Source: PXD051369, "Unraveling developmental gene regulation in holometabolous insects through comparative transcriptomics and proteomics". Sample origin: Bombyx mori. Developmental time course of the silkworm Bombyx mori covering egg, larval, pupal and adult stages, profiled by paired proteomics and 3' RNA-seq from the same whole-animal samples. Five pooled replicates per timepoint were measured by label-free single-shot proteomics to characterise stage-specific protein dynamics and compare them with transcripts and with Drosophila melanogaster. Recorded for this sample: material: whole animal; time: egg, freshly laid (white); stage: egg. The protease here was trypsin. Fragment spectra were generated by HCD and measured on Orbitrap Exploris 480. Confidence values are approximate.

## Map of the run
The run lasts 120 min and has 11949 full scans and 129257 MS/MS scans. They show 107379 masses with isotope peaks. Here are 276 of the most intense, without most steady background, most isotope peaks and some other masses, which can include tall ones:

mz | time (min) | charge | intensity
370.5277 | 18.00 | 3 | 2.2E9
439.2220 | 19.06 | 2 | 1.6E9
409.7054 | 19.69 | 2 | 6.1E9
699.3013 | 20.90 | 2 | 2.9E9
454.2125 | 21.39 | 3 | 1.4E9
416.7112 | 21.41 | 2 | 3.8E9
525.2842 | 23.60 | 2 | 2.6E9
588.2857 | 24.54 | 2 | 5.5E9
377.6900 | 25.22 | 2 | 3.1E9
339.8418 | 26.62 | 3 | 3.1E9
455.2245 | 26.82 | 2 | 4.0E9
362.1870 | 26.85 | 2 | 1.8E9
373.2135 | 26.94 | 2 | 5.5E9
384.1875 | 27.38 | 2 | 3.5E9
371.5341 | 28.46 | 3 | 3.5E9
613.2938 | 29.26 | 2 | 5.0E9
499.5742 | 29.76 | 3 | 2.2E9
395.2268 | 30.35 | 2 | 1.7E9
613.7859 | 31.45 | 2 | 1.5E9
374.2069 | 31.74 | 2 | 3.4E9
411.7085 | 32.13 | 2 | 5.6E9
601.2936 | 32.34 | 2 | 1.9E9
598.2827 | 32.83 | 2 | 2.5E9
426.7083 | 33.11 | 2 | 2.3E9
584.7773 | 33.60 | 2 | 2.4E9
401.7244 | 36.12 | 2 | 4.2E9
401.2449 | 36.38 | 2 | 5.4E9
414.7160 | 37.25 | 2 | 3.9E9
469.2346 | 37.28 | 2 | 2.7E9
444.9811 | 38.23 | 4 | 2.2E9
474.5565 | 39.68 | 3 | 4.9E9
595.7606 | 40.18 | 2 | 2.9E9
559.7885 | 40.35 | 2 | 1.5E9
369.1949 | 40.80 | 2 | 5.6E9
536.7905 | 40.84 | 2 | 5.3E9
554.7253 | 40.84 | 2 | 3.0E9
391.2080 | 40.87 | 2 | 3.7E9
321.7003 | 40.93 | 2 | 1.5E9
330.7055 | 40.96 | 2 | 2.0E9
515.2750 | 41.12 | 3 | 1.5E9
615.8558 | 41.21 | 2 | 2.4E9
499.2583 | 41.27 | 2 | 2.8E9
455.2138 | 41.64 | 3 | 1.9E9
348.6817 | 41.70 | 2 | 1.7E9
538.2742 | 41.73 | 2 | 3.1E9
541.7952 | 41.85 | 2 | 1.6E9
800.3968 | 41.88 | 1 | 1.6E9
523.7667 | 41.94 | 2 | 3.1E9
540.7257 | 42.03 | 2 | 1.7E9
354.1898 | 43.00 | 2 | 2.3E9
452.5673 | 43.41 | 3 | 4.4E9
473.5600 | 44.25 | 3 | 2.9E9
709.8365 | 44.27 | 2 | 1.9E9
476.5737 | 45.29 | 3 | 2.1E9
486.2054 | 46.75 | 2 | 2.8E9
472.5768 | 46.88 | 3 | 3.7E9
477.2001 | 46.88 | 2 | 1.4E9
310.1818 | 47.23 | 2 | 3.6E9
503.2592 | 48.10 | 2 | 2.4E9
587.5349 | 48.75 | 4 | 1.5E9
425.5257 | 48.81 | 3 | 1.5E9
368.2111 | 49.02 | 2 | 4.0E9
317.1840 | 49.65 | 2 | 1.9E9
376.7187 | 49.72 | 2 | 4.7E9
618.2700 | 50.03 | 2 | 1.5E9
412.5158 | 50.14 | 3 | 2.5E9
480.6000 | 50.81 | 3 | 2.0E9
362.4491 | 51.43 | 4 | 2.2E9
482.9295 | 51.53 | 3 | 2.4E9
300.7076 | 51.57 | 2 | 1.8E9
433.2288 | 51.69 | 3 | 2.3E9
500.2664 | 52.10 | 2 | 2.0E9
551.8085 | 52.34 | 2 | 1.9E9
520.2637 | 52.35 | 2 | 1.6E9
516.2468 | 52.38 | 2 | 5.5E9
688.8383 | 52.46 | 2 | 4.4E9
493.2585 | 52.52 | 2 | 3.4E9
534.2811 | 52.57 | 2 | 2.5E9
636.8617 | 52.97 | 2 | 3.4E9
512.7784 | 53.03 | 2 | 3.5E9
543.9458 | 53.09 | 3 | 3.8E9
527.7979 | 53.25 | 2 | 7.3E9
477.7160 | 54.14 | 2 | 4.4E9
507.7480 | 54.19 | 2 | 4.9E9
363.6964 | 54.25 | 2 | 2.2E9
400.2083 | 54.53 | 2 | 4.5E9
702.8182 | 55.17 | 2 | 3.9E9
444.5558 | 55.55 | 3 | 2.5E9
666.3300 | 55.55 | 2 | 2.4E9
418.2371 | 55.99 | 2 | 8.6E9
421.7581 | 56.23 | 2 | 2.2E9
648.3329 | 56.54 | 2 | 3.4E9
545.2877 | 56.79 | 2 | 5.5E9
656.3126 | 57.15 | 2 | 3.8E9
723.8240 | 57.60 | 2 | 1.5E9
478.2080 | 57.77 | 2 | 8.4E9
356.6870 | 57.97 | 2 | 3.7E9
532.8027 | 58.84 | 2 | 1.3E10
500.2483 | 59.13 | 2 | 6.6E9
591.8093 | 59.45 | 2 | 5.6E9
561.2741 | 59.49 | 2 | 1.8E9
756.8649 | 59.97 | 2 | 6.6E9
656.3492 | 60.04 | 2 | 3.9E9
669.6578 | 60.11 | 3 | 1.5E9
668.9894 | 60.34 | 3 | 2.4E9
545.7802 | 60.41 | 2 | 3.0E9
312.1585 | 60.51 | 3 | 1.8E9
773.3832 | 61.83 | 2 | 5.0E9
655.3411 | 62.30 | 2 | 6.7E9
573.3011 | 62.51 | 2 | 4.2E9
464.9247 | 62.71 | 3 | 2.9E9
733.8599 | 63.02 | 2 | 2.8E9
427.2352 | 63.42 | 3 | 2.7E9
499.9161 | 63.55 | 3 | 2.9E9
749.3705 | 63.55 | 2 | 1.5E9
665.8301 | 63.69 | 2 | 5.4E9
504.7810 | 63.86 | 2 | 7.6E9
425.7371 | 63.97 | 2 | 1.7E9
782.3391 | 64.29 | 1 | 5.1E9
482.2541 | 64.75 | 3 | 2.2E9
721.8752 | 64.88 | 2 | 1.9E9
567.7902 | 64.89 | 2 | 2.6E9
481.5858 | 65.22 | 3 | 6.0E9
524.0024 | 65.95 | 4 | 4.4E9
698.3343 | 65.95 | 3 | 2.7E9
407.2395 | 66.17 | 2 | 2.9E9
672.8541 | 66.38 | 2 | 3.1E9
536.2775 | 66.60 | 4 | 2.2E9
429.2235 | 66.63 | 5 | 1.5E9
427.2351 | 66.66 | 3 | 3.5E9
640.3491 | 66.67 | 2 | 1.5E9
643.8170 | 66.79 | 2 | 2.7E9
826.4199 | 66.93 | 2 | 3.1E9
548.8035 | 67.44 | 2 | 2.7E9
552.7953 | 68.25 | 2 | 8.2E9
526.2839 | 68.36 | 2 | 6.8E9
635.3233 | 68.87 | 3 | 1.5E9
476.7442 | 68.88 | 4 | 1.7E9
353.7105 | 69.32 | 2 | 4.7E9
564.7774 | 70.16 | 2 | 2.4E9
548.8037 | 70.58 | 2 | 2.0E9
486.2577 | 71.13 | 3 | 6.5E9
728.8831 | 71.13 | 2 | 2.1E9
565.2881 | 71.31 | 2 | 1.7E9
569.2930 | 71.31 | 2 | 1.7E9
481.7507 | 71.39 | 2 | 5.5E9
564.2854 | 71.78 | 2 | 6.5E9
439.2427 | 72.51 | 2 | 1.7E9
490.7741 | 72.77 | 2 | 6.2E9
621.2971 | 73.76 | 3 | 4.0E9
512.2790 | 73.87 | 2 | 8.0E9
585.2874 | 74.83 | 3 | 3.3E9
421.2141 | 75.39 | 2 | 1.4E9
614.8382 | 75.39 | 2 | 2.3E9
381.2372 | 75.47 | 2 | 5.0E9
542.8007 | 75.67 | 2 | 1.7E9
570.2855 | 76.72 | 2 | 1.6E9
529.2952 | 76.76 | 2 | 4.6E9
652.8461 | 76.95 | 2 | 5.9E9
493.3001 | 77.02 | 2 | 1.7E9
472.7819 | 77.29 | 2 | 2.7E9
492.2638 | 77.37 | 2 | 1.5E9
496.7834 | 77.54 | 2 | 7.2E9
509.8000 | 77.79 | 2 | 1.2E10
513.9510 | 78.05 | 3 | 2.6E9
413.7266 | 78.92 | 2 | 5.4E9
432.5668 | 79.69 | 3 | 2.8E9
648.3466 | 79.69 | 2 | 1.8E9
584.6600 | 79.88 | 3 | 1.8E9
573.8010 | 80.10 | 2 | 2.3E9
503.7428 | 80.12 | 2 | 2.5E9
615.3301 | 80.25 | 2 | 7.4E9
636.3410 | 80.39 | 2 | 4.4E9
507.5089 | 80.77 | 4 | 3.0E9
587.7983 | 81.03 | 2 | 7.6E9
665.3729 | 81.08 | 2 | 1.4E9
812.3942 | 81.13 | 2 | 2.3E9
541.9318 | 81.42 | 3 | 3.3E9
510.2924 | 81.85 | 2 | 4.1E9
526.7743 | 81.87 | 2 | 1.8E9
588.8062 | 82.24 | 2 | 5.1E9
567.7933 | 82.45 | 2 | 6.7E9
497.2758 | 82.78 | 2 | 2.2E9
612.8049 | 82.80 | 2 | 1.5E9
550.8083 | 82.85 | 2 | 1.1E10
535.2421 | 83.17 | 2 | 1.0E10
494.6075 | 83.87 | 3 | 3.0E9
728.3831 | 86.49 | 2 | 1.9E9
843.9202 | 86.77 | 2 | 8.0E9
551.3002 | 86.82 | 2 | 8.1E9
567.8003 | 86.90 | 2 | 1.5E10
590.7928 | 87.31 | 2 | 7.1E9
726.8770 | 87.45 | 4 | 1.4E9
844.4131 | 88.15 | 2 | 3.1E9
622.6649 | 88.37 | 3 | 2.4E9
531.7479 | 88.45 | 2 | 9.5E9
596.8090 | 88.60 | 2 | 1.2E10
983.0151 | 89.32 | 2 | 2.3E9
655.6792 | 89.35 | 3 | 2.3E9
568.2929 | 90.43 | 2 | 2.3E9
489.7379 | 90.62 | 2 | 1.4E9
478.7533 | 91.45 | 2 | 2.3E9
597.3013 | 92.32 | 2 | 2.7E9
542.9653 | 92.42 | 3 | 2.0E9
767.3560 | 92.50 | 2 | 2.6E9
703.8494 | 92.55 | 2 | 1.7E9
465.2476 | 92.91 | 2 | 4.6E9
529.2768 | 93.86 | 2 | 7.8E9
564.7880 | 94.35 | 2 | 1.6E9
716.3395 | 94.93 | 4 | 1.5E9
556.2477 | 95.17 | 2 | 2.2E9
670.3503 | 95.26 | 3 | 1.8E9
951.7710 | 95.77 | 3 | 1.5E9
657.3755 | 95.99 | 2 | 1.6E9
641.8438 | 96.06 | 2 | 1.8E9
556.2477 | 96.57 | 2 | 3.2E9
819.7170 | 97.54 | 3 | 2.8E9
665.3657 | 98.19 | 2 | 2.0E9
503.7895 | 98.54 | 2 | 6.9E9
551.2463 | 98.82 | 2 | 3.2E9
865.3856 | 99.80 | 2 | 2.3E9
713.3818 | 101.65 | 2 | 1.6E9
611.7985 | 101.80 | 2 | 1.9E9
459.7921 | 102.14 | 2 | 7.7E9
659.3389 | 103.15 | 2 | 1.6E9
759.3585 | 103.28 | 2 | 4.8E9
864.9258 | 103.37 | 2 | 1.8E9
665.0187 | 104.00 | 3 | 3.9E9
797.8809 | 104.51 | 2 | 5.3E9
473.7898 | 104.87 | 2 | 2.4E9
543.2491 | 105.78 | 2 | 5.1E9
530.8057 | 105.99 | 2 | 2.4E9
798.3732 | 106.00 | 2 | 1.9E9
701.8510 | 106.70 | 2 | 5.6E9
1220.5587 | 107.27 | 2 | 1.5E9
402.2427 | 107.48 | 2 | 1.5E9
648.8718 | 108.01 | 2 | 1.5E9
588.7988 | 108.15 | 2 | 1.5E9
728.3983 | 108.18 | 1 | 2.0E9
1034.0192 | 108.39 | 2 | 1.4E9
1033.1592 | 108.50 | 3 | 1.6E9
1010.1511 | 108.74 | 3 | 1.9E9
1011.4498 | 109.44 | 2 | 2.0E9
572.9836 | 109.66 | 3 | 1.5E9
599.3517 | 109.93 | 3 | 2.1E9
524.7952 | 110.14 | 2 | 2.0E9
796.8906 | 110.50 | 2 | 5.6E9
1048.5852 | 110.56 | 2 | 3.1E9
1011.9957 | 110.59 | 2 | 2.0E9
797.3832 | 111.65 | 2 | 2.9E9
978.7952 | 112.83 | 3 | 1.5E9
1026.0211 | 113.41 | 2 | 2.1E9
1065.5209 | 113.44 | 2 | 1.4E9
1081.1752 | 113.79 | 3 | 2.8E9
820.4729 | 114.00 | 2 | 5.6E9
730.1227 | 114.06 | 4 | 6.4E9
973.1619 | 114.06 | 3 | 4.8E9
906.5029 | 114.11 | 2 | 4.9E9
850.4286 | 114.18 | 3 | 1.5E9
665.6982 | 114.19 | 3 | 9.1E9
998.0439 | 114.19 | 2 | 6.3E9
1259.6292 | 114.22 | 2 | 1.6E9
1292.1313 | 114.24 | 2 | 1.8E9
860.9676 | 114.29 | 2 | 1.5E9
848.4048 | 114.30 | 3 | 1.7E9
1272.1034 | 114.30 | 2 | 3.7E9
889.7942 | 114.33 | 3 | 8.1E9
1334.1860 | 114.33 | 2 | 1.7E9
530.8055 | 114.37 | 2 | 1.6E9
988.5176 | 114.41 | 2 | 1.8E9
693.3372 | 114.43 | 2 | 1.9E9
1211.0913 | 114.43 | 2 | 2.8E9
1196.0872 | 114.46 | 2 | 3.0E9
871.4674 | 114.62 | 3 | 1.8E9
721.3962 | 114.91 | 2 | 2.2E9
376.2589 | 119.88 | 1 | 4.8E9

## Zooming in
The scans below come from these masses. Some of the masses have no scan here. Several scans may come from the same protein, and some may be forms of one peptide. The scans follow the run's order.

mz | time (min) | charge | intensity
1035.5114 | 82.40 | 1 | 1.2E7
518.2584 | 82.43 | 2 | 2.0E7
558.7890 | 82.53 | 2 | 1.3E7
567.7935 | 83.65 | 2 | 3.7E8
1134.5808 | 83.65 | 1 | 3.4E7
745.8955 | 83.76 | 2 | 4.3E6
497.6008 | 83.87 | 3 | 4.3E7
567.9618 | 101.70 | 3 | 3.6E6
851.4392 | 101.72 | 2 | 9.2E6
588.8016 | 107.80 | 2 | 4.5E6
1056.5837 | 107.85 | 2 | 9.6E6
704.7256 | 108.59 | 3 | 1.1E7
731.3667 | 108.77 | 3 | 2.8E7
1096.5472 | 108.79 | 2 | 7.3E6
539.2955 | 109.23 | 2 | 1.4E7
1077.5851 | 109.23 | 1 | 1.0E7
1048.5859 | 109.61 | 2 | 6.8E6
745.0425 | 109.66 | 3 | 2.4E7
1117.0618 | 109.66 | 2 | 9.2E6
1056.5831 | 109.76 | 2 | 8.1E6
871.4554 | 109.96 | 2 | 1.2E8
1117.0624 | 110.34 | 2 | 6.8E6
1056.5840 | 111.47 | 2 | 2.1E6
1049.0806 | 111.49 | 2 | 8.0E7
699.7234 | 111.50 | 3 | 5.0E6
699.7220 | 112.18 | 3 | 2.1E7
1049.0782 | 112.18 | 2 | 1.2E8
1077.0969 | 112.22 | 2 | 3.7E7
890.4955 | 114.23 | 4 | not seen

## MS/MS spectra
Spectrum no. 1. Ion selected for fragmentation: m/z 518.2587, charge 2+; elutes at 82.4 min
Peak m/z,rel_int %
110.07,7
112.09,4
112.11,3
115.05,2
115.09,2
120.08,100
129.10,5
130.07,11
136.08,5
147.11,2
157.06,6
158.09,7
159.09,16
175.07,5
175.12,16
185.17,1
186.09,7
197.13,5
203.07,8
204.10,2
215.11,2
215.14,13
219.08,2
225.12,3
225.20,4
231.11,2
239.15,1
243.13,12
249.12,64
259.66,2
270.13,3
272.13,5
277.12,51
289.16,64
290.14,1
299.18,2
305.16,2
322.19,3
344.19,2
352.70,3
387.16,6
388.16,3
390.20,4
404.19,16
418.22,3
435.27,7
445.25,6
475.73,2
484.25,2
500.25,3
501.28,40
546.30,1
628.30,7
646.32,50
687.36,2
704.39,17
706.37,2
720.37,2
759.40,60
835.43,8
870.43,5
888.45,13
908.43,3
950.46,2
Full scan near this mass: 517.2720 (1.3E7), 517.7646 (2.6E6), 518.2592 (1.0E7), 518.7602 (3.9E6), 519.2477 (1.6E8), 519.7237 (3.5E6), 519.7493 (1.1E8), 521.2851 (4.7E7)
Match: FEIEIDGGR - 99%
Source protein: Vitellogenin (VG, Q27309)
Peak labels:
ion	m/z
immonium R-17	112.09
int(GG)	115.05
immonium F	120.08
y1-17	158.09
y1	175.12
y2-17	215.11
int(EI-28)	215.14
int(EI-18)	225.12
int(EI)	243.13
a2	249.12
y3-17	272.13
b2	277.12
y3	289.16
y4-17	387.16
b3	390.20
y4	404.19
y5-17	500.25
y6-18	628.30
y6	646.32
y7	759.40
y8-18	870.43
y8	888.45

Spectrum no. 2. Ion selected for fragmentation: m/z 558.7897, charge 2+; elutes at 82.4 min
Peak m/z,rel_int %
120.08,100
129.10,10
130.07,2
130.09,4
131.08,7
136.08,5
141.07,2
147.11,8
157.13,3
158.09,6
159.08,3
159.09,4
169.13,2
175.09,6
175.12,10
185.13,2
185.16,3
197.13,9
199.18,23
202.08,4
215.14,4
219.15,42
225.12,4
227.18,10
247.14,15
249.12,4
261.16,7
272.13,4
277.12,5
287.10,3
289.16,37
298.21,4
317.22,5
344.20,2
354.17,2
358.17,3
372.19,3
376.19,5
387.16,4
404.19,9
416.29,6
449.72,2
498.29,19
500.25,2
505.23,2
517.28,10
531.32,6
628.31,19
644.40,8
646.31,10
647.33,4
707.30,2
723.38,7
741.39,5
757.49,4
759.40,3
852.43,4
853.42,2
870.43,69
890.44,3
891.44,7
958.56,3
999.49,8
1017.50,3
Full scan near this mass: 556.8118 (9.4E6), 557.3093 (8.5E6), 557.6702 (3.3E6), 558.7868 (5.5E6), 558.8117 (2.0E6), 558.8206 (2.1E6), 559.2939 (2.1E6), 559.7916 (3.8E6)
Relative to scan 1, this peptide measures about 81.06 Da heavier. Recurring here: scan 1's y1, y3 and y4.
Match: VFEIE(-h2o)IDGGR - 80% or another sequence or form - 20%
Source protein: Vitellogenin (VG, Q27309), if the peptide is right
Peak labels:
ion	m/z
immonium F	120.08
y1-17	158.09
y1	175.12
int(IE(-h2o)-28)	197.13
a2	219.15
int(IE(-h2o))	225.12
b2	247.14
int(FE-28)	249.12
y3-17	272.13
int(FE)	277.12
y3	289.16
int(EIE(-h2o))	354.17
b3-18	358.17
b3	376.19
y4-17	387.16
y4	404.19
y5-17	500.25
y5	517.28
y6	628.31
y7-18	723.38
y7	741.39
y8-18	852.43
y8	870.43
y9-18	999.49
y9	1017.50

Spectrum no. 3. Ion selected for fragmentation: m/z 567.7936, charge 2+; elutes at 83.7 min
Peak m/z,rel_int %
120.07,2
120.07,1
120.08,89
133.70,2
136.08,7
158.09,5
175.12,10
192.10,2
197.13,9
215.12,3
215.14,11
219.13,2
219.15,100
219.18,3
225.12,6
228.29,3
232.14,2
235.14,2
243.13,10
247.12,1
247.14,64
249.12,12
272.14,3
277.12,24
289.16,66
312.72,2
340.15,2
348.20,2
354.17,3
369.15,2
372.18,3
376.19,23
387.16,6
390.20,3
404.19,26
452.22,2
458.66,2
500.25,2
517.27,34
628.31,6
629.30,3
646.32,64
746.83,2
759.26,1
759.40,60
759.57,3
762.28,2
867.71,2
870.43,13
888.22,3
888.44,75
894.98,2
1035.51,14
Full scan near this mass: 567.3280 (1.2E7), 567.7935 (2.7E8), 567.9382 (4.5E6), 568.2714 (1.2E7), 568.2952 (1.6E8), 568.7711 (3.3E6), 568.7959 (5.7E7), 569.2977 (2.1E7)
Compared with scan 1, the neutral mass is about 99.07 Da heavier. The peaks in common include that scan's y1, y3, y4, y6, y7 and y8. Moved by the same mass: scan 1's b2 to 376.19 (b3 here).
Match: VFEIEIDGGR - 99%
Source protein: Vitellogenin (VG, Q27309)
Peak labels:
ion	m/z
immonium F	120.08
y1-17	158.09
y1	175.12
y2-17	215.12
int(EI-28)	215.14
a2	219.15
int(EI-18)	225.12
y2	232.14
int(EI)	243.13
b2	247.14
int(FE-28)	249.12
y3-17	272.14
int(FE)	277.12
y3	289.16
a3	348.20
int(EIE-18)	354.17
int(EIE)	372.18
b3	376.19
y4-17	387.16
int(FEI)	390.20
y4	404.19
y5-17	500.25
y5	517.27
y6-18	628.31
y6-17	629.30
y6	646.32
y7	759.40
y8-18	870.43
y8	888.44
y9	1035.51

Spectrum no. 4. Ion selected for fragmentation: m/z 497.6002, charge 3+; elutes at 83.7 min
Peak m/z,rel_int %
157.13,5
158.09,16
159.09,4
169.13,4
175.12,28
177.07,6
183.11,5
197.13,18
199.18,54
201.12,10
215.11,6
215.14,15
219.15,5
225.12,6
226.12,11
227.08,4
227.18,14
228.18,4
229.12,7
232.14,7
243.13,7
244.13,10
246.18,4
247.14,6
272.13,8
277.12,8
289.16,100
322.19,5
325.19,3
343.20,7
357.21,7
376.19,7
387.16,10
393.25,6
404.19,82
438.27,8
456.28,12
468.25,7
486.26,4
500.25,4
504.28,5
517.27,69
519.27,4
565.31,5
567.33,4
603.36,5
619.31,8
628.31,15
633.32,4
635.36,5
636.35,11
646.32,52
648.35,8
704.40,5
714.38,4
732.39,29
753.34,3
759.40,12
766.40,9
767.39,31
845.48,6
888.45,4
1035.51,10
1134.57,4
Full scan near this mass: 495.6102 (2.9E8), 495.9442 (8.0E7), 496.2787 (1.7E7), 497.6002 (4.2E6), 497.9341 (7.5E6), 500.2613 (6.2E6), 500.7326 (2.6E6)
Against scan 3, the neutral mass is about 356.21 Da heavier. Recurring here: scan 3's y2, y3, y4, y5, y6, y7, y8 and y9. Moved by the same mass: scan 3's b3 to 732.39 (b6 here).
Match: IDKVFEIEIDGGR - 99%
Source protein: Vitellogenin (VG, Q27309)
Peak labels:
ion	m/z
y1-17	158.09
y1	175.12
a2	201.12
y2-17	215.11
int(EI-28)	215.14
int(VF-28)	219.15
int(EI-18)	225.12
b2	229.12
y2	232.14
int(EI)	243.13
int(DK)	244.13
int(VF)	247.14
y3-17	272.13
int(FE)	277.12
y3	289.16
int(DKV)	343.20
int(VFE)	376.19
y4-17	387.16
y4	404.19
b4-18	438.27
b4	456.28
y5-17	500.25
int(KVFE)	504.28
y5	517.27
y6-18	628.31
y6	646.32
a6	704.40
b6-18	714.38
b6	732.39
y7	759.40
b7	845.48
y8	888.45
y9	1035.51
y10	1134.57

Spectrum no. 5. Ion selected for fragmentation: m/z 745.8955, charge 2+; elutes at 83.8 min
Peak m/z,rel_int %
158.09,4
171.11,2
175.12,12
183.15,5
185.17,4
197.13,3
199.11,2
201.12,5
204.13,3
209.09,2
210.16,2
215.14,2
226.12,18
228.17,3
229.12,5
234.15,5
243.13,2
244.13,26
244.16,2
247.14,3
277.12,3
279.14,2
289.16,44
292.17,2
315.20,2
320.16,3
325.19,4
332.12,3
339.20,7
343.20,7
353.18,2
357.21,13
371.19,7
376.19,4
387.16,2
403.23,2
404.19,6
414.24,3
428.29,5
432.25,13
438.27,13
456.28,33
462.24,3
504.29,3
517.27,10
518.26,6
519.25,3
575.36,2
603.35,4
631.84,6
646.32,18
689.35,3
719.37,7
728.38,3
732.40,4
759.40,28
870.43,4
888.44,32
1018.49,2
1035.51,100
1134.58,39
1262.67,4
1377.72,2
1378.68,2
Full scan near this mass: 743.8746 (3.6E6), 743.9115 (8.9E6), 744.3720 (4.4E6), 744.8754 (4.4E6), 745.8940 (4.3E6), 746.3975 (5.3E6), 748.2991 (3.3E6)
Same neutral mass as scan 4, at another charge and at about the same time. Recurring here: scan 4's y3, y4, y5, y6, y7, y8, y9 and y10.
Match: IDKVFEIEIDGGR - 99%
Source protein: Vitellogenin (VG, Q27309)
Peak labels:
ion	m/z
y1-17	158.09
y1	175.12
a2	201.12
int(EI-28)	215.14
int(KV)	228.17
b2	229.12
int(EI)	243.13
int(DK)	244.13
int(VF)	247.14
int(FE)	277.12
y3	289.16
b3-18	339.20
int(DKV)	343.20
b3	357.21
int(VFE)	376.19
y4-17	387.16
y4	404.19
b7-18^2+	414.24
a4	428.29
b4-18	438.27
b4	456.28
y5	517.27
y9^2+	518.26
int(FEIE)	519.25
a5	575.36
b5	603.35
y11^2+	631.84
y6	646.32
y12^2+	689.35
b6	732.40
y7	759.40
y8-18	870.43
y8	888.44
y9-17	1018.49
y9	1035.51
y10	1134.58
y11	1262.67

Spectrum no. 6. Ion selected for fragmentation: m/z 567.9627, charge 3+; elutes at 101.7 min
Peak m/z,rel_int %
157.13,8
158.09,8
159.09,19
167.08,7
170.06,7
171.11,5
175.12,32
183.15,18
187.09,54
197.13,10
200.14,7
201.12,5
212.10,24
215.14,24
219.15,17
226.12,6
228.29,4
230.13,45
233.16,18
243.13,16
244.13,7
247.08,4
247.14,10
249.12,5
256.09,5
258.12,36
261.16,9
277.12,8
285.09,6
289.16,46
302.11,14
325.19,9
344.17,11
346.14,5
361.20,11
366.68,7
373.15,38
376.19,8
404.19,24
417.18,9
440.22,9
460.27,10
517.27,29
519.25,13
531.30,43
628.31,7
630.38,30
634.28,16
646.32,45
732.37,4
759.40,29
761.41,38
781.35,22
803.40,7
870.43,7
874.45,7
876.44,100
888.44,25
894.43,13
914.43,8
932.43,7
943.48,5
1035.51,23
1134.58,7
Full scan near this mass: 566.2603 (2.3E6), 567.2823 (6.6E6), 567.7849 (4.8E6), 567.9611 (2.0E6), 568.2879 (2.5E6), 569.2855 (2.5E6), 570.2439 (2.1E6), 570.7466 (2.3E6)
Relative to scan 4, the neutral mass is about 211.09 Da heavier. Shared peaks include that scan's y3, y4, y5, y6, y7, y8, y9 and y10. Moved by the same mass: that scan's b2 to 440.22 (b4 here), b6 to 943.48 (b8 here).
Match: PNIDKVFEIEIDGGR - 99%
Source protein: Vitellogenin (VG, Q27309)
Peak labels:
ion	m/z
y1-17	158.09
y1	175.12
b2	212.10
y3	289.16
b3	325.19
int(VFE)	376.19
y4	404.19
b4	440.22
y5	517.27
y6	646.32
y7	759.40
y8-18	870.43
y8	888.44
b8	943.48
y9	1035.51
y10	1134.58

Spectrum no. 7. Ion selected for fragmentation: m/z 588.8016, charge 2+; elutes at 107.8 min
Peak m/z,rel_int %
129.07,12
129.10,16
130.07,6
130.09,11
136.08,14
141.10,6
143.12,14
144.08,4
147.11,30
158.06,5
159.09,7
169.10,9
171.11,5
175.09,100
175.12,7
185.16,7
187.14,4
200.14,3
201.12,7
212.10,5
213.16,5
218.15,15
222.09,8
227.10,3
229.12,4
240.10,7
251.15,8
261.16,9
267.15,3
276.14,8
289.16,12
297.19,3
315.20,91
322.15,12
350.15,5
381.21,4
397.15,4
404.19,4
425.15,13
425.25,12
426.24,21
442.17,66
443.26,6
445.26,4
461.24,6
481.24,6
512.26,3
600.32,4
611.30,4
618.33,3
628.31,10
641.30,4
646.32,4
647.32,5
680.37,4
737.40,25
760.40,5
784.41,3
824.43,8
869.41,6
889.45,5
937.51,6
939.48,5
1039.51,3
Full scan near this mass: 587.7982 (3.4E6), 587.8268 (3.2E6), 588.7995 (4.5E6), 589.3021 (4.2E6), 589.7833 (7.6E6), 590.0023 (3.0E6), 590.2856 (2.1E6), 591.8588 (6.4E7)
Match: (ac)-VFEIEIDGGR - 30% or PASSRTNTTNK - 25% or another sequence or form - 45%
More than one sequence is compatible with the scan.
Source protein: Vitellogenin (VG, Q27309), if the peptide is right
Peak labels (first sequence):
ion	m/z
y1	175.12
a2	261.16
b2	289.16
y4	404.19
y6-18	628.31
y6	646.32

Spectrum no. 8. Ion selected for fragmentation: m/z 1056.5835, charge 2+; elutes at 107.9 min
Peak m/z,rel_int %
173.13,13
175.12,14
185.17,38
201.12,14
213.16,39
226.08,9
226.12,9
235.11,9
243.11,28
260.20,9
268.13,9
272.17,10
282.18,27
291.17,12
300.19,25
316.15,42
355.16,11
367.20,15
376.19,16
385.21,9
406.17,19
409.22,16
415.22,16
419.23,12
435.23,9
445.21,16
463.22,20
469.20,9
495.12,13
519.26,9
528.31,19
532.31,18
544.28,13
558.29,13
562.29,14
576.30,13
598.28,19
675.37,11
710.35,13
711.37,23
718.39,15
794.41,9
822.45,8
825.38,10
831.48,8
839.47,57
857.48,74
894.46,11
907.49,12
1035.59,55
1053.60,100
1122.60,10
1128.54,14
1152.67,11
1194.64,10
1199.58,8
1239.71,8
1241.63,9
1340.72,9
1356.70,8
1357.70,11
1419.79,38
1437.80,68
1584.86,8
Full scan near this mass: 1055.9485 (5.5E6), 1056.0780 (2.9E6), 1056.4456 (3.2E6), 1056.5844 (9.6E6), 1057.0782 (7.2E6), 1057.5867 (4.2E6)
Match: IVSLDFPTSVPVP(ox)QENLIK - 70% or another sequence or form - 30%
Source protein: Vitellogenin (VG, Q27309), if the peptide is right
Peak labels:
ion	m/z
int(SL-28)	173.13
a2	185.17
int(SL)	201.12
b2	213.16
y2	260.20
b3-18	282.18
b3	300.19
int(SLD)	316.15
int(LDF)	376.19
int(PTSV)	385.21
int(VSLD)	415.22
int(SLDF)	463.22
b5	528.31
int(P(ox)QENL)	598.28
b6	675.37
int(P(ox)QENLI)	711.37
y7-18	839.47
y7	857.48
y9-18	1035.59
y9	1053.60
y10	1152.67
y11	1239.71
y13-18	1419.79
y13	1437.80
y14	1584.86

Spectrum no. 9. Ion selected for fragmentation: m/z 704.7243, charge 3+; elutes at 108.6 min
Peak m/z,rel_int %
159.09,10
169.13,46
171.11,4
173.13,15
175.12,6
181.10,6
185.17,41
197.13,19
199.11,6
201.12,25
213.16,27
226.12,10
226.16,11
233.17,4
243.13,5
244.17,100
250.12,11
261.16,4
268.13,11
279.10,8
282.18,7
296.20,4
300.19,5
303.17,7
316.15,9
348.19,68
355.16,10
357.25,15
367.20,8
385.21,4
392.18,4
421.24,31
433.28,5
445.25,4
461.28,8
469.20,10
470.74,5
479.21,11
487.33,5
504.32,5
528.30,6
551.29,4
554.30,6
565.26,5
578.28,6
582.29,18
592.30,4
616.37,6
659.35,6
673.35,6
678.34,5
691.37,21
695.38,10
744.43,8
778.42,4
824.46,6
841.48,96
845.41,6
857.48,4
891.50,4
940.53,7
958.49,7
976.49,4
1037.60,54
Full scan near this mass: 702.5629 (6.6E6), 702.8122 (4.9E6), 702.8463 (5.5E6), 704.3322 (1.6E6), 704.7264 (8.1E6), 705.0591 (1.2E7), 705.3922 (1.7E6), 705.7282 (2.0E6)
Match: unidentified

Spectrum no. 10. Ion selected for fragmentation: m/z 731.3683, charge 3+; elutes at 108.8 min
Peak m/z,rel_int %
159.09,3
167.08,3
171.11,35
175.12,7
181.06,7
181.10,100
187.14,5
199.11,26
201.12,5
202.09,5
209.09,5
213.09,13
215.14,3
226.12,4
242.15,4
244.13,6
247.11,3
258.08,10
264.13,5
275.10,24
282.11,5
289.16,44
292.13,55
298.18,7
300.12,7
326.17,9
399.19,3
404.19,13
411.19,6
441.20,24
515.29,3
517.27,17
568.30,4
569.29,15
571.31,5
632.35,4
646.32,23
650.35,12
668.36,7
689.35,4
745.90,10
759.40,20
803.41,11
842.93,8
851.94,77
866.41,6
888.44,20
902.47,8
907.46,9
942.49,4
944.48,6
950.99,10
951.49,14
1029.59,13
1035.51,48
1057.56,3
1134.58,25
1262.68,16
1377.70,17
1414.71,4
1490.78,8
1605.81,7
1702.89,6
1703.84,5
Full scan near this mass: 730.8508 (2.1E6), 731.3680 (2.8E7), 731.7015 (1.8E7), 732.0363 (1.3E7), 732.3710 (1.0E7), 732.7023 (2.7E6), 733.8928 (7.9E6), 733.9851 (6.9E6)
Against scan 6, this peptide measures about 490.22 Da heavier. Recurring here: that scan's y3, y4, y5, y6, y7, y8, y9 and y10.
Match: YQPTPN(deam)IDKVFEIEIDGGR - 99%
Source protein: Vitellogenin (VG, Q27309)
Peak labels:
ion	m/z
int(PT-28)	171.11
y1	175.12
int(PT-18)	181.10
int(PT)	199.11
int(PN(deam))	213.09
int(QP)	226.12
int(DK)	244.13
a2	264.13
b2-17	275.10
y3	289.16
b2	292.13
int(PN(deam)I)	326.17
y4	404.19
int(PTPN(deam))	411.19
int(PN(deam)ID)	441.20
y5	517.27
int(PN(deam)IDK)	569.29
y6	646.32
int(PN(deam)IDKV)	668.36
y12^2+	689.35
y13^2+	745.90
y7	759.40
y14^2+	803.41
y15-18^2+	842.93
y15^2+	851.94
y8	888.44
y16^2+	902.47
y17^2+	950.99
y17^2+ isotope	951.49
y9	1035.51
y10	1134.58
y11	1262.68
y12	1377.70
y13	1490.78
y14	1605.81

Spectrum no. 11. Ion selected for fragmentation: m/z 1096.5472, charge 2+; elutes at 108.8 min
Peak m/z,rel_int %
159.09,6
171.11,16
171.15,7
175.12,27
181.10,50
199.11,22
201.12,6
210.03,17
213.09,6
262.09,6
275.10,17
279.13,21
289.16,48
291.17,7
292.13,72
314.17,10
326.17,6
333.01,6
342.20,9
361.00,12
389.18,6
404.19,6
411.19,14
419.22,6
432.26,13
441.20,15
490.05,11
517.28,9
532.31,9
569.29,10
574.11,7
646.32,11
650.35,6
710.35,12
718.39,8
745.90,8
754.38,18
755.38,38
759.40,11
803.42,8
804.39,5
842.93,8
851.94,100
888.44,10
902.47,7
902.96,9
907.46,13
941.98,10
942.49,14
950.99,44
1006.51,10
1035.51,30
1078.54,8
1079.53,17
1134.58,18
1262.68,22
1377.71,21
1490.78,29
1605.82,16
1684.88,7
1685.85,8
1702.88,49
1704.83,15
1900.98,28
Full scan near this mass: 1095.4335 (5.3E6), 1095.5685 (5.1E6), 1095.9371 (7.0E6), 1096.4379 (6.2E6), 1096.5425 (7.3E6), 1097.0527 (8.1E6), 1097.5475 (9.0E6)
Same neutral mass as scan 10, at another charge and at about the same time. Recurring here: that scan's y12, y13, y13^2+, y14, y14^2+, y15^2+, y16^2+ and y17^2+.
Match: YQPTPN(deam)IDKVFEIEIDGGR - 99%
Source protein: Vitellogenin (VG, Q27309)
Peak labels:
ion	m/z
int(PT-28)	171.11
y1	175.12
int(PT-18)	181.10
int(PT)	199.11
int(PN(deam))	213.09
b2-17	275.10
y3	289.16
b2	292.13
int(PN(deam)I)	326.17
b3	389.18
y4	404.19
int(PTPN(deam))	411.19
int(PN(deam)ID)	441.20
y5	517.28
int(PN(deam)IDK)	569.29
y6	646.32
y13^2+	745.90
y7	759.40
y14^2+	803.42
y15-18^2+	842.93
y15^2+	851.94
y8	888.44
y16^2+	902.47
y16^2+ isotope	902.96
y17-18^2+	941.98
y17-18^2+ isotope	942.49
y17^2+	950.99
y18-17^2+	1006.51
y9	1035.51
y10	1134.58
y11	1262.68
y12	1377.71
y13	1490.78
y14	1605.82
y15-18	1684.88
y15-17	1685.85
y15	1702.88
y17	1900.98

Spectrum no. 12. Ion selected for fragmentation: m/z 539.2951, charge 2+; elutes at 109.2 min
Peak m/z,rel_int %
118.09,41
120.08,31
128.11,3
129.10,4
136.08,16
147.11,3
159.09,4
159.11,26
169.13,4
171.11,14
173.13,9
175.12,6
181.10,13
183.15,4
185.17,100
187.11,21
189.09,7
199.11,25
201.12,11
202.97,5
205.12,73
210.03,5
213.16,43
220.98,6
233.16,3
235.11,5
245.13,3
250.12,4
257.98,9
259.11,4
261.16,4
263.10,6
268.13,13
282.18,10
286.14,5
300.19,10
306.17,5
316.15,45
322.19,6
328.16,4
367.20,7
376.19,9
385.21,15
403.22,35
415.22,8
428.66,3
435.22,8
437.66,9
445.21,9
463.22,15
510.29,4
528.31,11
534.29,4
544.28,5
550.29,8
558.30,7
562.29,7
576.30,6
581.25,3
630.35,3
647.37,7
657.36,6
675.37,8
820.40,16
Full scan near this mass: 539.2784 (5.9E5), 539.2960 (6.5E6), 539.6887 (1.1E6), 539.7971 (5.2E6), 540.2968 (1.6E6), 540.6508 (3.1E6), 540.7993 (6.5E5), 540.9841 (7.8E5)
Match: IVSLDFPTSV - 99%
Source protein: Vitellogenin (VG, Q27309)
Peak labels:
ion	m/z
y1	118.09
immonium F	120.08
int(PT-28)	171.11
int(SL-28)	173.13
int(PT-18)	181.10
a2	185.17
y2-18	187.11
int(TS)	189.09
int(PT)	199.11
int(SL)	201.12
y2	205.12
b2	213.16
int(DF-28)	235.11
int(FP)	245.13
int(DF)	263.10
int(PTS-18)	268.13
b3-18	282.18
int(PTS)	286.14
b3	300.19
y3	306.17
int(SLD)	316.15
int(LDF)	376.19
y4-18	385.21
y4	403.22
int(VSLD)	415.22
int(SLDF)	463.22
b5-18	510.29
b5	528.31
y5	550.29
b6-18	657.36
b6	675.37

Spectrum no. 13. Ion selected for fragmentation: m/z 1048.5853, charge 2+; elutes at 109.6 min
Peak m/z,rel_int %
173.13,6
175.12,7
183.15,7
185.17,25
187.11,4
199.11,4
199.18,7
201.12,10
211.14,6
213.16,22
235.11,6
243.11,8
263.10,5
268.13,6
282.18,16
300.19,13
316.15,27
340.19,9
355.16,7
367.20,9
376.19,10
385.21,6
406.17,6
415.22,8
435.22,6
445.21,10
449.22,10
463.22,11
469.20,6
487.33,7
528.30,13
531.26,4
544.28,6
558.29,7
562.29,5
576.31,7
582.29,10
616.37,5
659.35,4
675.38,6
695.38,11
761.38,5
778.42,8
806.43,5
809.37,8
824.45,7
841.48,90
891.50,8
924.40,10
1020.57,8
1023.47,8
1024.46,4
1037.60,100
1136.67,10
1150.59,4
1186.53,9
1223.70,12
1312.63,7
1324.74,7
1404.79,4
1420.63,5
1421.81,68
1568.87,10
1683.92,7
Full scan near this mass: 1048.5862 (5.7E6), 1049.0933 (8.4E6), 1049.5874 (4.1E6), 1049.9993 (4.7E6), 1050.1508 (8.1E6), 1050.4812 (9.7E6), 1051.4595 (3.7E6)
Against scan 12, this peptide measures about 1018.58 Da heavier. The peaks in common include that scan's b2, b3, b5 and b6. Moved by the same mass: that scan's y1 to 1136.67 (y10 here), y2 to 1223.70 (y11 here), y3 to 1324.74 (y12 here), y4 to 1421.81 (y13 here), y5 to 1568.87 (y14 here).
Match: IVSLDFPTSVPVPQENLIK - 99%
Source protein: Vitellogenin (VG, Q27309)
Peak labels:
ion	m/z
int(SL-28)	173.13
a2	185.17
int(VS)	187.11
int(PT)	199.11
int(SL)	201.12
b2	213.16
int(DF)	263.10
b3-18	282.18
b3	300.19
int(SLD)	316.15
int(PQE)	355.16
int(LDF)	376.19
int(PTSV)	385.21
int(VSLD)	415.22
int(SLDF)	463.22
int(PQEN)	469.20
y4	487.33
b5	528.30
y5	616.37
b6	675.38
int(PQENLI)	695.38
y7-17	824.45
y7	841.48
y9-17	1020.57
y9	1037.60
y10	1136.67
y11	1223.70
y12	1324.74
y13-17	1404.79
y13	1421.81
y14	1568.87
y15	1683.92

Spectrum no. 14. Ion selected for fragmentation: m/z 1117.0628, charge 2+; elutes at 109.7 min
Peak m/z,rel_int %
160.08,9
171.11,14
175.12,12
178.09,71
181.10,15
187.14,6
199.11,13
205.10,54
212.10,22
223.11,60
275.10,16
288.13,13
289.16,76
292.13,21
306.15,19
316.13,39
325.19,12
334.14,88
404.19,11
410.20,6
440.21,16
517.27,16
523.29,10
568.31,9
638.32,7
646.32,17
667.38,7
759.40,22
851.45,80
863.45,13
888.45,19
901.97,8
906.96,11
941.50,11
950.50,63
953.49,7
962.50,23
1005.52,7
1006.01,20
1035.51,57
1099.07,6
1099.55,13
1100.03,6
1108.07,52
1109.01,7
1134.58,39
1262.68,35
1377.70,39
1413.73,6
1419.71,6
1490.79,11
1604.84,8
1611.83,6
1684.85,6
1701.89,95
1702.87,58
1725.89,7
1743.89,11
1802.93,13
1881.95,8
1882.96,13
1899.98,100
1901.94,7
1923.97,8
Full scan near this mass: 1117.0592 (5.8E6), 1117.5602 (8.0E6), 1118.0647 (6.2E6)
Against scan 10, the neutral mass is about 41.03 Da heavier. Recurring here: scan 10's y6, y7, y8, y9, y10, y11, y12 and y13.
Match: (ac)-YQPTPNIDKVFEIEIDGGR - 85% or another sequence or form - 15%
Source protein: Vitellogenin (VG, Q27309)
Peak labels:
ion	m/z
int(PT-28)	171.11
y1	175.12
a1	178.09
int(PT-18)	181.10
int(PT)	199.11
int(PN)	212.10
y3	289.16
a2	306.15
b2-18	316.13
int(PNI)	325.19
b2	334.14
y4	404.19
int(PTPN)	410.20
int(PNID)	440.21
y5	517.27
int(PTPNI)	523.29
int(PNIDK)	568.31
int(PTPNID)	638.32
y6	646.32
int(PNIDKV)	667.38
y7	759.40
y15^2+	851.45
y8	888.45
y16^2+	901.97
b15-17^2+	906.96
y17-18^2+	941.50
y17^2+	950.50
y18-18^2+	1005.52
y18-17^2+	1006.01
y9	1035.51
b9	1099.55
p-18^2+	1108.07
y10	1134.58
y11	1262.68
y12	1377.70
y13	1490.79
y14	1604.84
y15-17	1684.85
y15	1701.89
y16	1802.93
y17-17	1882.96
y17	1899.98

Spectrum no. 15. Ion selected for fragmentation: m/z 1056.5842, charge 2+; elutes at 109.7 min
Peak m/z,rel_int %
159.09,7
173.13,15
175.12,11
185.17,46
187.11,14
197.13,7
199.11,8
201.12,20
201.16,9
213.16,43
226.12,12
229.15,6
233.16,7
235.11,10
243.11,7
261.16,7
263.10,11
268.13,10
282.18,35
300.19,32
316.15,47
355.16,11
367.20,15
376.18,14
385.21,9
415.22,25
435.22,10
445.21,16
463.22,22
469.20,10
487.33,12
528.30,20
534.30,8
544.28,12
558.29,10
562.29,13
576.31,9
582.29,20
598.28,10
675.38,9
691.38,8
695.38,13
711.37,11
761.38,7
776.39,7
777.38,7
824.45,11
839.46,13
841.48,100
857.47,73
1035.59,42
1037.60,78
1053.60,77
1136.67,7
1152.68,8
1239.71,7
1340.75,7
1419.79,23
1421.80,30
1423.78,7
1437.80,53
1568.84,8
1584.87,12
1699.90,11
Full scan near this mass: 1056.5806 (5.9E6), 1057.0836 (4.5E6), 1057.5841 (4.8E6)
Match: IVSLDFPTSVP(ox)VPQENLIK - 45% or IVSLDFPTSVPVP(ox)QENLIK - 25% or another sequence or form - 30%
The peaks do not settle the modification site.
Source protein: Vitellogenin (VG, Q27309), if the peptide is right
Peak labels (first sequence):
ion	m/z
int(SL-28)	173.13
a2	185.17
int(VS)	187.11
int(VP)	197.13
int(PT)	199.11
int(SL)	201.12
b2	213.16
int(PQ)	226.12
int(DF-28)	235.11
int(DF)	263.10
b3-18	282.18
b3	300.19
int(SLD)	316.15
int(PQE)	355.16
int(PTSV)	385.21
int(VSLD)	415.22
int(SLDF)	463.22
int(PQEN)	469.20
y4	487.33
b5	528.30
int(PQENL)	582.29
b6	675.38
int(PQENLI)	695.38
y7-17	824.45
y7	841.48
y9-18	1035.59
y9	1053.60
y11	1239.71
y12	1340.75
y13-18	1419.79
y13	1437.80
y14	1584.87
y15	1699.90

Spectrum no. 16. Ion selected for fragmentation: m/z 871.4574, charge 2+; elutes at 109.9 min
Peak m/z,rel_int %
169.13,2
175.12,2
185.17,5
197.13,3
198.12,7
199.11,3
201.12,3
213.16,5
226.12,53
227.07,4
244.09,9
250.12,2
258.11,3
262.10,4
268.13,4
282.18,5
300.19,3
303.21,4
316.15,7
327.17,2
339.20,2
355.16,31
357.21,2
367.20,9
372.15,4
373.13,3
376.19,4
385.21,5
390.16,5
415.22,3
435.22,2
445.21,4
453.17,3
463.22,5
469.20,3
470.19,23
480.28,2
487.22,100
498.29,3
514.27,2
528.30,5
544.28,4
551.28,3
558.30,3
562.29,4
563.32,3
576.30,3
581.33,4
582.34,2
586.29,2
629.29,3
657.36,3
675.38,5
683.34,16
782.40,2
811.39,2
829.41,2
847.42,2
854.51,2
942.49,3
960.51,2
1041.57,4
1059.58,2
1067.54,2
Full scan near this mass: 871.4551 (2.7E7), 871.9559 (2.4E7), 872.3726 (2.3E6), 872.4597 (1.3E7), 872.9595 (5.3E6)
Compared with scan 13, the neutral mass is about 354.26 Da lighter. The peaks in common include scan 13's b2, b3, b5 and b6. Shifted by that mass: scan 13's y7 to 487.22 (y4 here), y9 to 683.34 (y6 here), y10 to 782.40 (y7 here), y13 to 1067.54 (y10 here).
Match: IVSLDFPTSVPVPQEN - 99%
Source protein: Vitellogenin (VG, Q27309)
Peak labels:
ion	m/z
int(VP-28)	169.13
a2	185.17
int(VP)	197.13
int(PQ-28)	198.12
int(PT)	199.11
int(SL)	201.12
b2	213.16
int(PQ)	226.12
y2-18	244.09
int(QE)	258.11
y2	262.10
b3-18	282.18
b3	300.19
int(SLD)	316.15
int(PQE)	355.16
y3-18	372.15
int(LDF)	376.19
int(PTSV)	385.21
y3	390.16
int(VSLD)	415.22
int(SLDF)	463.22
y4-18	469.20
y4-17	470.19
y4	487.22
b5	528.30
int(PVPQE)	551.28
int(PTSVPV)	581.33
y5	586.29
b6-18	657.36
b6	675.38
y6	683.34
y7	782.40
b9-18	942.49
b9	960.51
b10-18	1041.57
b10	1059.58
y10	1067.54

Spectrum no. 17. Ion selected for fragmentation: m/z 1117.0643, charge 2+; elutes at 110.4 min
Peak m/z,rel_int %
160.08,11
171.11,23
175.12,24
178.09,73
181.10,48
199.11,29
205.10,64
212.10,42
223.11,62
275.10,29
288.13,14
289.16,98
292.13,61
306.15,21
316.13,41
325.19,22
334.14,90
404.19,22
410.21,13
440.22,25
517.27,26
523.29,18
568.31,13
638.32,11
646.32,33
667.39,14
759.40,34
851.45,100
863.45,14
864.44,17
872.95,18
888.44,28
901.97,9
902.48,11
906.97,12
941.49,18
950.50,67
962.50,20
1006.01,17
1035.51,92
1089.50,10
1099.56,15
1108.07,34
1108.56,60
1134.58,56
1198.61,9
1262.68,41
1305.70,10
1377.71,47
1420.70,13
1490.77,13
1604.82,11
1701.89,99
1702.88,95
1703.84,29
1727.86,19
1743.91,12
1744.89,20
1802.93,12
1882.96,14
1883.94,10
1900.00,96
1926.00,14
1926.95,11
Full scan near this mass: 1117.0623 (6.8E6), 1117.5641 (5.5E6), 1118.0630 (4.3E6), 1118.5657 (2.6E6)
Same precursor as scan 14. The peaks in common include scan 14's y12, y14, y15, y15^2+, y16, y16^2+, y17 and y17^2+.
Match: (ac)-YQPTPNIDKVFEIEIDGGR - 80% or another sequence or form - 20%
Source protein: Vitellogenin (VG, Q27309), if the peptide is right
Peak labels:
ion	m/z
int(PT-28)	171.11
y1	175.12
a1	178.09
int(PT-18)	181.10
int(PT)	199.11
int(PN)	212.10
y3	289.16
a2	306.15
b2-18	316.13
int(PNI)	325.19
b2	334.14
y4	404.19
int(PTPN)	410.21
int(PNID)	440.22
y5	517.27
int(PTPNI)	523.29
int(PNIDK)	568.31
int(PTPNID)	638.32
y6	646.32
y7	759.40
y15^2+	851.45
y8	888.44
y16^2+	901.97
b15-17^2+	906.97
y17-18^2+	941.49
y17^2+	950.50
y18-17^2+	1006.01
y9	1035.51
b9	1099.56
p-18^2+	1108.07
p-17^2+	1108.56
y10	1134.58
b10	1198.61
y11	1262.68
y12	1377.71
y14	1604.82
y15	1701.89
y16	1802.93
y17-17	1882.96
y17	1900.00
b16-18	1926.95

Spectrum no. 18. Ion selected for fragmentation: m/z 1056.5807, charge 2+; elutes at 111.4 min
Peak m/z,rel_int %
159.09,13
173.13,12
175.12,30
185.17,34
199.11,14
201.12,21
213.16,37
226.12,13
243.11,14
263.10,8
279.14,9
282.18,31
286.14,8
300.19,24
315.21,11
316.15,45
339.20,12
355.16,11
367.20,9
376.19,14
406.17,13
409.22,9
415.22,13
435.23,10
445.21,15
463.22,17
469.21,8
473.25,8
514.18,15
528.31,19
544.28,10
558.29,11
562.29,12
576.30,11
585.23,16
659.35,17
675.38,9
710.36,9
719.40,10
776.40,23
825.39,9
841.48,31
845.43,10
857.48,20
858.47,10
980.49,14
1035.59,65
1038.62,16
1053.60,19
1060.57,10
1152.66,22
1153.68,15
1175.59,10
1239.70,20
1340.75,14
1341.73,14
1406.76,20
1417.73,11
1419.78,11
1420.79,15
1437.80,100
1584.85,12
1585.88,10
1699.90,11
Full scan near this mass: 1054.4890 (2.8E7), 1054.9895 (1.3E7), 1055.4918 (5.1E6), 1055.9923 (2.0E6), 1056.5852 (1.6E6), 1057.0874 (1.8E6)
Match: IVSLDFPTSVP(ox)VPQENLIK - 40% or IVSLDFPTSVPVP(ox)QENLIK - 30% or another sequence or form - 30%
The peaks do not settle the modification site.
Source protein: Vitellogenin (VG, Q27309), if the peptide is right
Peak labels (first sequence):
ion	m/z
int(SL-28)	173.13
a2	185.17
int(PT)	199.11
int(SL)	201.12
b2	213.16
int(PQ)	226.12
int(DF)	263.10
b3-18	282.18
int(PTS)	286.14
b3	300.19
int(SLD)	316.15
int(PQE)	355.16
int(LDF)	376.19
int(VSLD)	415.22
int(SLDF)	463.22
int(PQEN)	469.21
b5	528.31
b6	675.38
y13^2+	719.40
y7	841.48
y9-18	1035.59
y9	1053.60
y10	1152.66
y11	1239.70
y12	1340.75
y13-18	1419.78
y13-17	1420.79
y13	1437.80
y14	1584.85
y15	1699.90

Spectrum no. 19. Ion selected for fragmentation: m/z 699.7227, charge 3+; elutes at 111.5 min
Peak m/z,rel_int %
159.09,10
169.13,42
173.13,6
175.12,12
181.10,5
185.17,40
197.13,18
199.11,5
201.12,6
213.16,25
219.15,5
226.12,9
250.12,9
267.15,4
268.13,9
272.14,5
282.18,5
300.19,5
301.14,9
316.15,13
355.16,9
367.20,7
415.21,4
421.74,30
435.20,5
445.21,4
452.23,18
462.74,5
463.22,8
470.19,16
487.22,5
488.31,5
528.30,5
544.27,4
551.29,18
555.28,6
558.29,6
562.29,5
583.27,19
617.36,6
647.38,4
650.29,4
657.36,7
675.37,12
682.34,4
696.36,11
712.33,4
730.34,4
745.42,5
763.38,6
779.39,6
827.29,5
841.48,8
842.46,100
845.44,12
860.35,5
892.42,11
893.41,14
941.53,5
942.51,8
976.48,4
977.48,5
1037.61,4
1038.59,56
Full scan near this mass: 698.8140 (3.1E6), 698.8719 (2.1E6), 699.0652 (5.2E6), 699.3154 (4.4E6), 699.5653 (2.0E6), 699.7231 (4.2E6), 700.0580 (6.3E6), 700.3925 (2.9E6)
Compared with scan 13, the neutral mass is about 0.99 Da heavier. Recurring here: that scan's b2, b3, b5 and b6. Shifted by that mass: that scan's y4 to 488.31, y5 to 617.36, y7 to 842.46, y9 to 1038.59.
Match: IVSLDFPTSVPVPQEN(deam)LIK - 95%
Source protein: Vitellogenin (VG, Q27309)
Peak labels:
ion	m/z
int(VP-28)	169.13
int(SL-28)	173.13
int(PT-18)	181.10
a2	185.17
int(VP)	197.13
int(PT)	199.11
int(SL)	201.12
b2	213.16
int(PQ)	226.12
b3-18	282.18
b3	300.19
int(SLD)	316.15
int(PQE)	355.16
y7^2+	421.74
int(SLDF)	463.22
int(PQEN(deam))	470.19
y4	488.31
b5	528.30
int(PQEN(deam)L)	583.27
y5	617.36
a6	647.38
b6-18	657.36
b6	675.37
int(PQEN(deam)LI)	696.36
y7	842.46
y8	941.53
y9	1038.59

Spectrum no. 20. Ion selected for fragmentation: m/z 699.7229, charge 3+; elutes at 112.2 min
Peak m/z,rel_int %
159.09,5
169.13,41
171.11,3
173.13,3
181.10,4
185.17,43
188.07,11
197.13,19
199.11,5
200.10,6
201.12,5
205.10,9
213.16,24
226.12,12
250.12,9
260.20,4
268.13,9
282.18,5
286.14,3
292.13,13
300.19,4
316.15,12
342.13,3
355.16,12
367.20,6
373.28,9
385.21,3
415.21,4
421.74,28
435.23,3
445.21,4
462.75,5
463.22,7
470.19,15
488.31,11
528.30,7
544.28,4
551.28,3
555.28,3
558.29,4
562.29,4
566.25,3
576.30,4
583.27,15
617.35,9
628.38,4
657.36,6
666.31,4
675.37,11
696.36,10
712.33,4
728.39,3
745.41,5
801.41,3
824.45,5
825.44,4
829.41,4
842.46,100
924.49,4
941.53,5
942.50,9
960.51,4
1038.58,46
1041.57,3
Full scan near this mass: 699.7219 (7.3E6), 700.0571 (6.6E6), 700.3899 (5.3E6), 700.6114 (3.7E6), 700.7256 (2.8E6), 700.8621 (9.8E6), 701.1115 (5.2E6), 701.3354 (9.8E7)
Same precursor as scan 19. The peaks in common include scan 19's b5, b6, y4, y5, y7, y7^2+, y8 and y9.
Match: IVSLDFPTSVPVPQEN(deam)LIK - 99%
Source protein: Vitellogenin (VG, Q27309)
Peak labels:
ion	m/z
int(VP-28)	169.13
int(PT-28)	171.11
int(SL-28)	173.13
int(PT-18)	181.10
a2	185.17
int(VP)	197.13
int(PT)	199.11
int(SL)	201.12
b2	213.16
int(PQ)	226.12
y2	260.20
int(PTS-18)	268.13
b3-18	282.18
int(PTS)	286.14
b3	300.19
int(SLD)	316.15
int(PQE)	355.16
y3	373.28
y7^2+	421.74
int(SLDF)	463.22
int(PQEN(deam))	470.19
y4	488.31
b5	528.30
int(PVPQE)	551.28
int(PQEN(deam)L)	583.27
y5	617.35
b6-18	657.36
int(PVPQEN(deam))	666.31
b6	675.37
int(PQEN(deam)LI)	696.36
y6-17	728.39
y6	745.41
y7-18	824.45
y7-17	825.44
y7	842.46
y8	941.53
b9-18	942.50
b9	960.51
y9	1038.58
b10-18	1041.57

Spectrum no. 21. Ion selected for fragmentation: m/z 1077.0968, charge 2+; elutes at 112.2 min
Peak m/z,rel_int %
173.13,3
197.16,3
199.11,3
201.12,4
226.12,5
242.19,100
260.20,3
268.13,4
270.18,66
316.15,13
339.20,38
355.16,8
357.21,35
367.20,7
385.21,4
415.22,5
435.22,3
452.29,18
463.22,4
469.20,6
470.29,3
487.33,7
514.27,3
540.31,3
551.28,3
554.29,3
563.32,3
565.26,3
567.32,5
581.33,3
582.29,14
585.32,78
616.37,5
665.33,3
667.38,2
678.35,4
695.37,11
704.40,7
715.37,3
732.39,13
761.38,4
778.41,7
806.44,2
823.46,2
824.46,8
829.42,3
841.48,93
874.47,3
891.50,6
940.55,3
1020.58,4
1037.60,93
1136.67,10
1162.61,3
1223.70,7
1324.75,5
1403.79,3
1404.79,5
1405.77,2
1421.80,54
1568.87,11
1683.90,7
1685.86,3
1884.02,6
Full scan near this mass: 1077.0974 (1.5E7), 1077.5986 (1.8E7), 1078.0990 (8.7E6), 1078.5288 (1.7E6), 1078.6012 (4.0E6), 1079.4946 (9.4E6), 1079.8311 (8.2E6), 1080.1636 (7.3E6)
Against scan 13, this peptide measures about 57.02 Da heavier. Recurring here: that scan's y7, y9, y10, y11, y12, y13, y14 and y15. Shifted by that mass: that scan's b2 to 270.18, b3 to 357.21, b5 to 585.32, b6 to 732.39.
Match: (cam)-IVSLDFPTSVPVPQENLIK - 70% or another sequence or form - 30%
Source protein: Vitellogenin (VG, Q27309), if the peptide is right
Peak labels:
ion	m/z
int(SL-28)	173.13
int(PT)	199.11
int(SL)	201.12
int(PQ)	226.12
a2	242.19
y2	260.20
b2	270.18
int(SLD)	316.15
b3-18	339.20
int(PQE)	355.16
b3	357.21
int(PTSV)	385.21
int(VSLD)	415.22
b4-18	452.29
int(SLDF)	463.22
int(PQEN)	469.20
b4	470.29
y4	487.33
int(PVPQE)	551.28
b5-18	567.32
int(PTSVPV)	581.33
int(PQENL)	582.29
b5	585.32
y5	616.37
int(PVPQEN)	665.33
int(PQENLI)	695.37
a6	704.40
b6	732.39
y7-17	824.46
y7	841.48
y8	940.55
y9-17	1020.58
y9	1037.60
y10	1136.67
y11	1223.70
y12	1324.75
y13-18	1403.79
y13-17	1404.79
y13	1421.80
y14	1568.87
y15	1683.90
y17	1884.02

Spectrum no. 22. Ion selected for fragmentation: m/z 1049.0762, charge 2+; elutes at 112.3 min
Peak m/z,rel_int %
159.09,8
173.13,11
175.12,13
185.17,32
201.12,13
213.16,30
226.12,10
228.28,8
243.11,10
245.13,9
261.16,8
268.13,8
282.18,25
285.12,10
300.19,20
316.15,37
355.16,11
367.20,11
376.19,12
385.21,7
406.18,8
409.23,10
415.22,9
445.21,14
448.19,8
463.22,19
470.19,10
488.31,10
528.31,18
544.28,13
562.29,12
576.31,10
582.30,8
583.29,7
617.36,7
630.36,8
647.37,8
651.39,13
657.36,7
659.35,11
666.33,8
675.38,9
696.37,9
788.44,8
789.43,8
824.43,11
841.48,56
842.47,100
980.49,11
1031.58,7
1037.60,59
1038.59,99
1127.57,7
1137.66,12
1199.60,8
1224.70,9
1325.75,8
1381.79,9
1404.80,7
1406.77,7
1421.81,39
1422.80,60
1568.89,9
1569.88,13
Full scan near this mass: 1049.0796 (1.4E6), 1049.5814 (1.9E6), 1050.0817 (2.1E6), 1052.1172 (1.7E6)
The same neutral mass as scan 19, in a different charge state. Shared peaks include scan 19's b2, b3, b5, b6, y4, y5, y7 and y9.
Match: IVSLDFPTSVPVPQEN(deam)LIK - 95%
Source protein: Vitellogenin (VG, Q27309)
Peak labels:
ion	m/z
int(SL-28)	173.13
a2	185.17
int(SL)	201.12
b2	213.16
int(PQ)	226.12
int(FP)	245.13
b3-18	282.18
b3	300.19
int(SLD)	316.15
int(PQE)	355.16
int(PTSV)	385.21
int(VSLD)	415.22
int(SLDF)	463.22
int(PQEN(deam))	470.19
y4	488.31
b5	528.31
y5	617.36
b6-18	657.36
b6	675.38
y7	842.47
y9	1038.59
y10	1137.66
y11	1224.70
y12	1325.75
y13-18	1404.80
y13	1422.80
y14	1569.88

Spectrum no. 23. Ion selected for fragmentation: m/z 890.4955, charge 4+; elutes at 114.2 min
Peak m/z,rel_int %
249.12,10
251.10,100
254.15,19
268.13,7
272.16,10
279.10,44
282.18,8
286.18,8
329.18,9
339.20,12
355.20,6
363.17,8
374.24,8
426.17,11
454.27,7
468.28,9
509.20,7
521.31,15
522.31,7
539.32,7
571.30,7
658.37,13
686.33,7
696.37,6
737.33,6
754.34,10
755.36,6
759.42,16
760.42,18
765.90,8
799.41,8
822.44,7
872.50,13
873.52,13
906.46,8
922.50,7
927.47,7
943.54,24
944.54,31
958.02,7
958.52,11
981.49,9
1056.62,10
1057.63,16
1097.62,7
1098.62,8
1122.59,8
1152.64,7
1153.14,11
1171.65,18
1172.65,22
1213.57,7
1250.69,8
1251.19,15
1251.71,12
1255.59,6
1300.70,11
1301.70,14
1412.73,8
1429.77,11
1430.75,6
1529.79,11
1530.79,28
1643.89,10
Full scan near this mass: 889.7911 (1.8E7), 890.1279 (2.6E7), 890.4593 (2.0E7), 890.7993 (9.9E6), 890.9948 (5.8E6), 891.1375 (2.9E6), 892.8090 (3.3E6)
Match: IVSLDFPTSVPVPQENLIKGLISALQLDTSAHR - 60% or another sequence or form - 40%
Source protein: Vitellogenin (VG, Q27309), if the peptide is right
Peak labels:
ion	m/z
b3-18	282.18
y5	571.30
y6	686.33
y7	799.41
y8	927.47
y21^2+	1152.64
y21^2+ isotope	1153.14
b22-17^2+	1172.65
y23^2+	1250.69
b24-18^2+	1251.19
b24-17^2+	1251.71
Apparently also in the isolation window: DYFTNLASLLTQEDIALTHFNLK, 3+, precursor 889.79. Ions: b2 279.10, y3 374.24, b3 426.17, y4 521.31, y5 658.37, b6 754.34, y6 759.42, y7 872.50, y8 943.54, y9 1056.62, y10 1171.65, y11 1300.70, y13 1529.79

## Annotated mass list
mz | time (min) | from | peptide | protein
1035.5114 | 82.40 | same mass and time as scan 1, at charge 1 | FEIEIDGGR | VG
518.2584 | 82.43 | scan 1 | FEIEIDGGR | VG
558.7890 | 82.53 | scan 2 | VFEIE(-h2o)IDGGR (uncertain) | VG, if the peptide is right
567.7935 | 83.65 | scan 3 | VFEIEIDGGR | VG
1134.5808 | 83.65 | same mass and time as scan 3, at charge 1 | VFEIEIDGGR | VG
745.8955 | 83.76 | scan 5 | IDKVFEIEIDGGR | VG
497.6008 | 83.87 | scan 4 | IDKVFEIEIDGGR | VG
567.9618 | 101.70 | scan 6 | PNIDKVFEIEIDGGR | VG
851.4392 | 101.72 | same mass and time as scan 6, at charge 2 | PNIDKVFEIEIDGGR | VG
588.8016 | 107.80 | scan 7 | (ac)-VFEIEIDGGR (only a guess) | VG, if the peptide is right
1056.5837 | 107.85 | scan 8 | IVSLDFPTSVPVP(ox)QENLIK (uncertain) | VG, if the peptide is right
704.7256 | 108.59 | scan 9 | unknown | -
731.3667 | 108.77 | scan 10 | YQPTPN(deam)IDKVFEIEIDGGR | VG
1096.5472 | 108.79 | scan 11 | YQPTPN(deam)IDKVFEIEIDGGR | VG
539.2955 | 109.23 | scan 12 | IVSLDFPTSV | VG
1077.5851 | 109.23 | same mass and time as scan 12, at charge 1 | IVSLDFPTSV | VG
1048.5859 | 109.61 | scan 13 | IVSLDFPTSVPVPQENLIK | VG
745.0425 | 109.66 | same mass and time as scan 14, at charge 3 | (ac)-YQPTPNIDKVFEIEIDGGR | VG
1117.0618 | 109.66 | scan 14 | (ac)-YQPTPNIDKVFEIEIDGGR | VG
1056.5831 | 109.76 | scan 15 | IVSLDFPTSVP(ox)VPQENLIK (only a guess) | VG, if the peptide is right
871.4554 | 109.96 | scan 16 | IVSLDFPTSVPVPQEN | VG
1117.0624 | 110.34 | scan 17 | (ac)-YQPTPNIDKVFEIEIDGGR (uncertain) | VG, if the peptide is right
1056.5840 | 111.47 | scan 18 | IVSLDFPTSVP(ox)VPQENLIK (only a guess) | VG, if the peptide is right
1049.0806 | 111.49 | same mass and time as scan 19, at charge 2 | IVSLDFPTSVPVPQEN(deam)LIK | VG
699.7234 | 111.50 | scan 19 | IVSLDFPTSVPVPQEN(deam)LIK | VG
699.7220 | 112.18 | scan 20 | IVSLDFPTSVPVPQEN(deam)LIK | VG
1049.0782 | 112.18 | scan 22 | IVSLDFPTSVPVPQEN(deam)LIK | VG
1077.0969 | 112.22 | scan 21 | (cam)-IVSLDFPTSVPVPQENLIK (uncertain) | VG, if the peptide is right
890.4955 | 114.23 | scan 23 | IVSLDFPTSVPVPQENLIKGLISALQLDTSAHR (uncertain) | VG, if the peptide is right

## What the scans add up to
- Scans 1, 3, 4, 5, 6, 10, 11, 12, 13, 14, 16, 19, 20 and 22: 8 peptides of Vitellogenin (VG, Q27309). These scans cover residues 104-141 of its 1782 residues. Scans 2, 7, 8, 15, 17, 18, 21 and 23 may belong here too.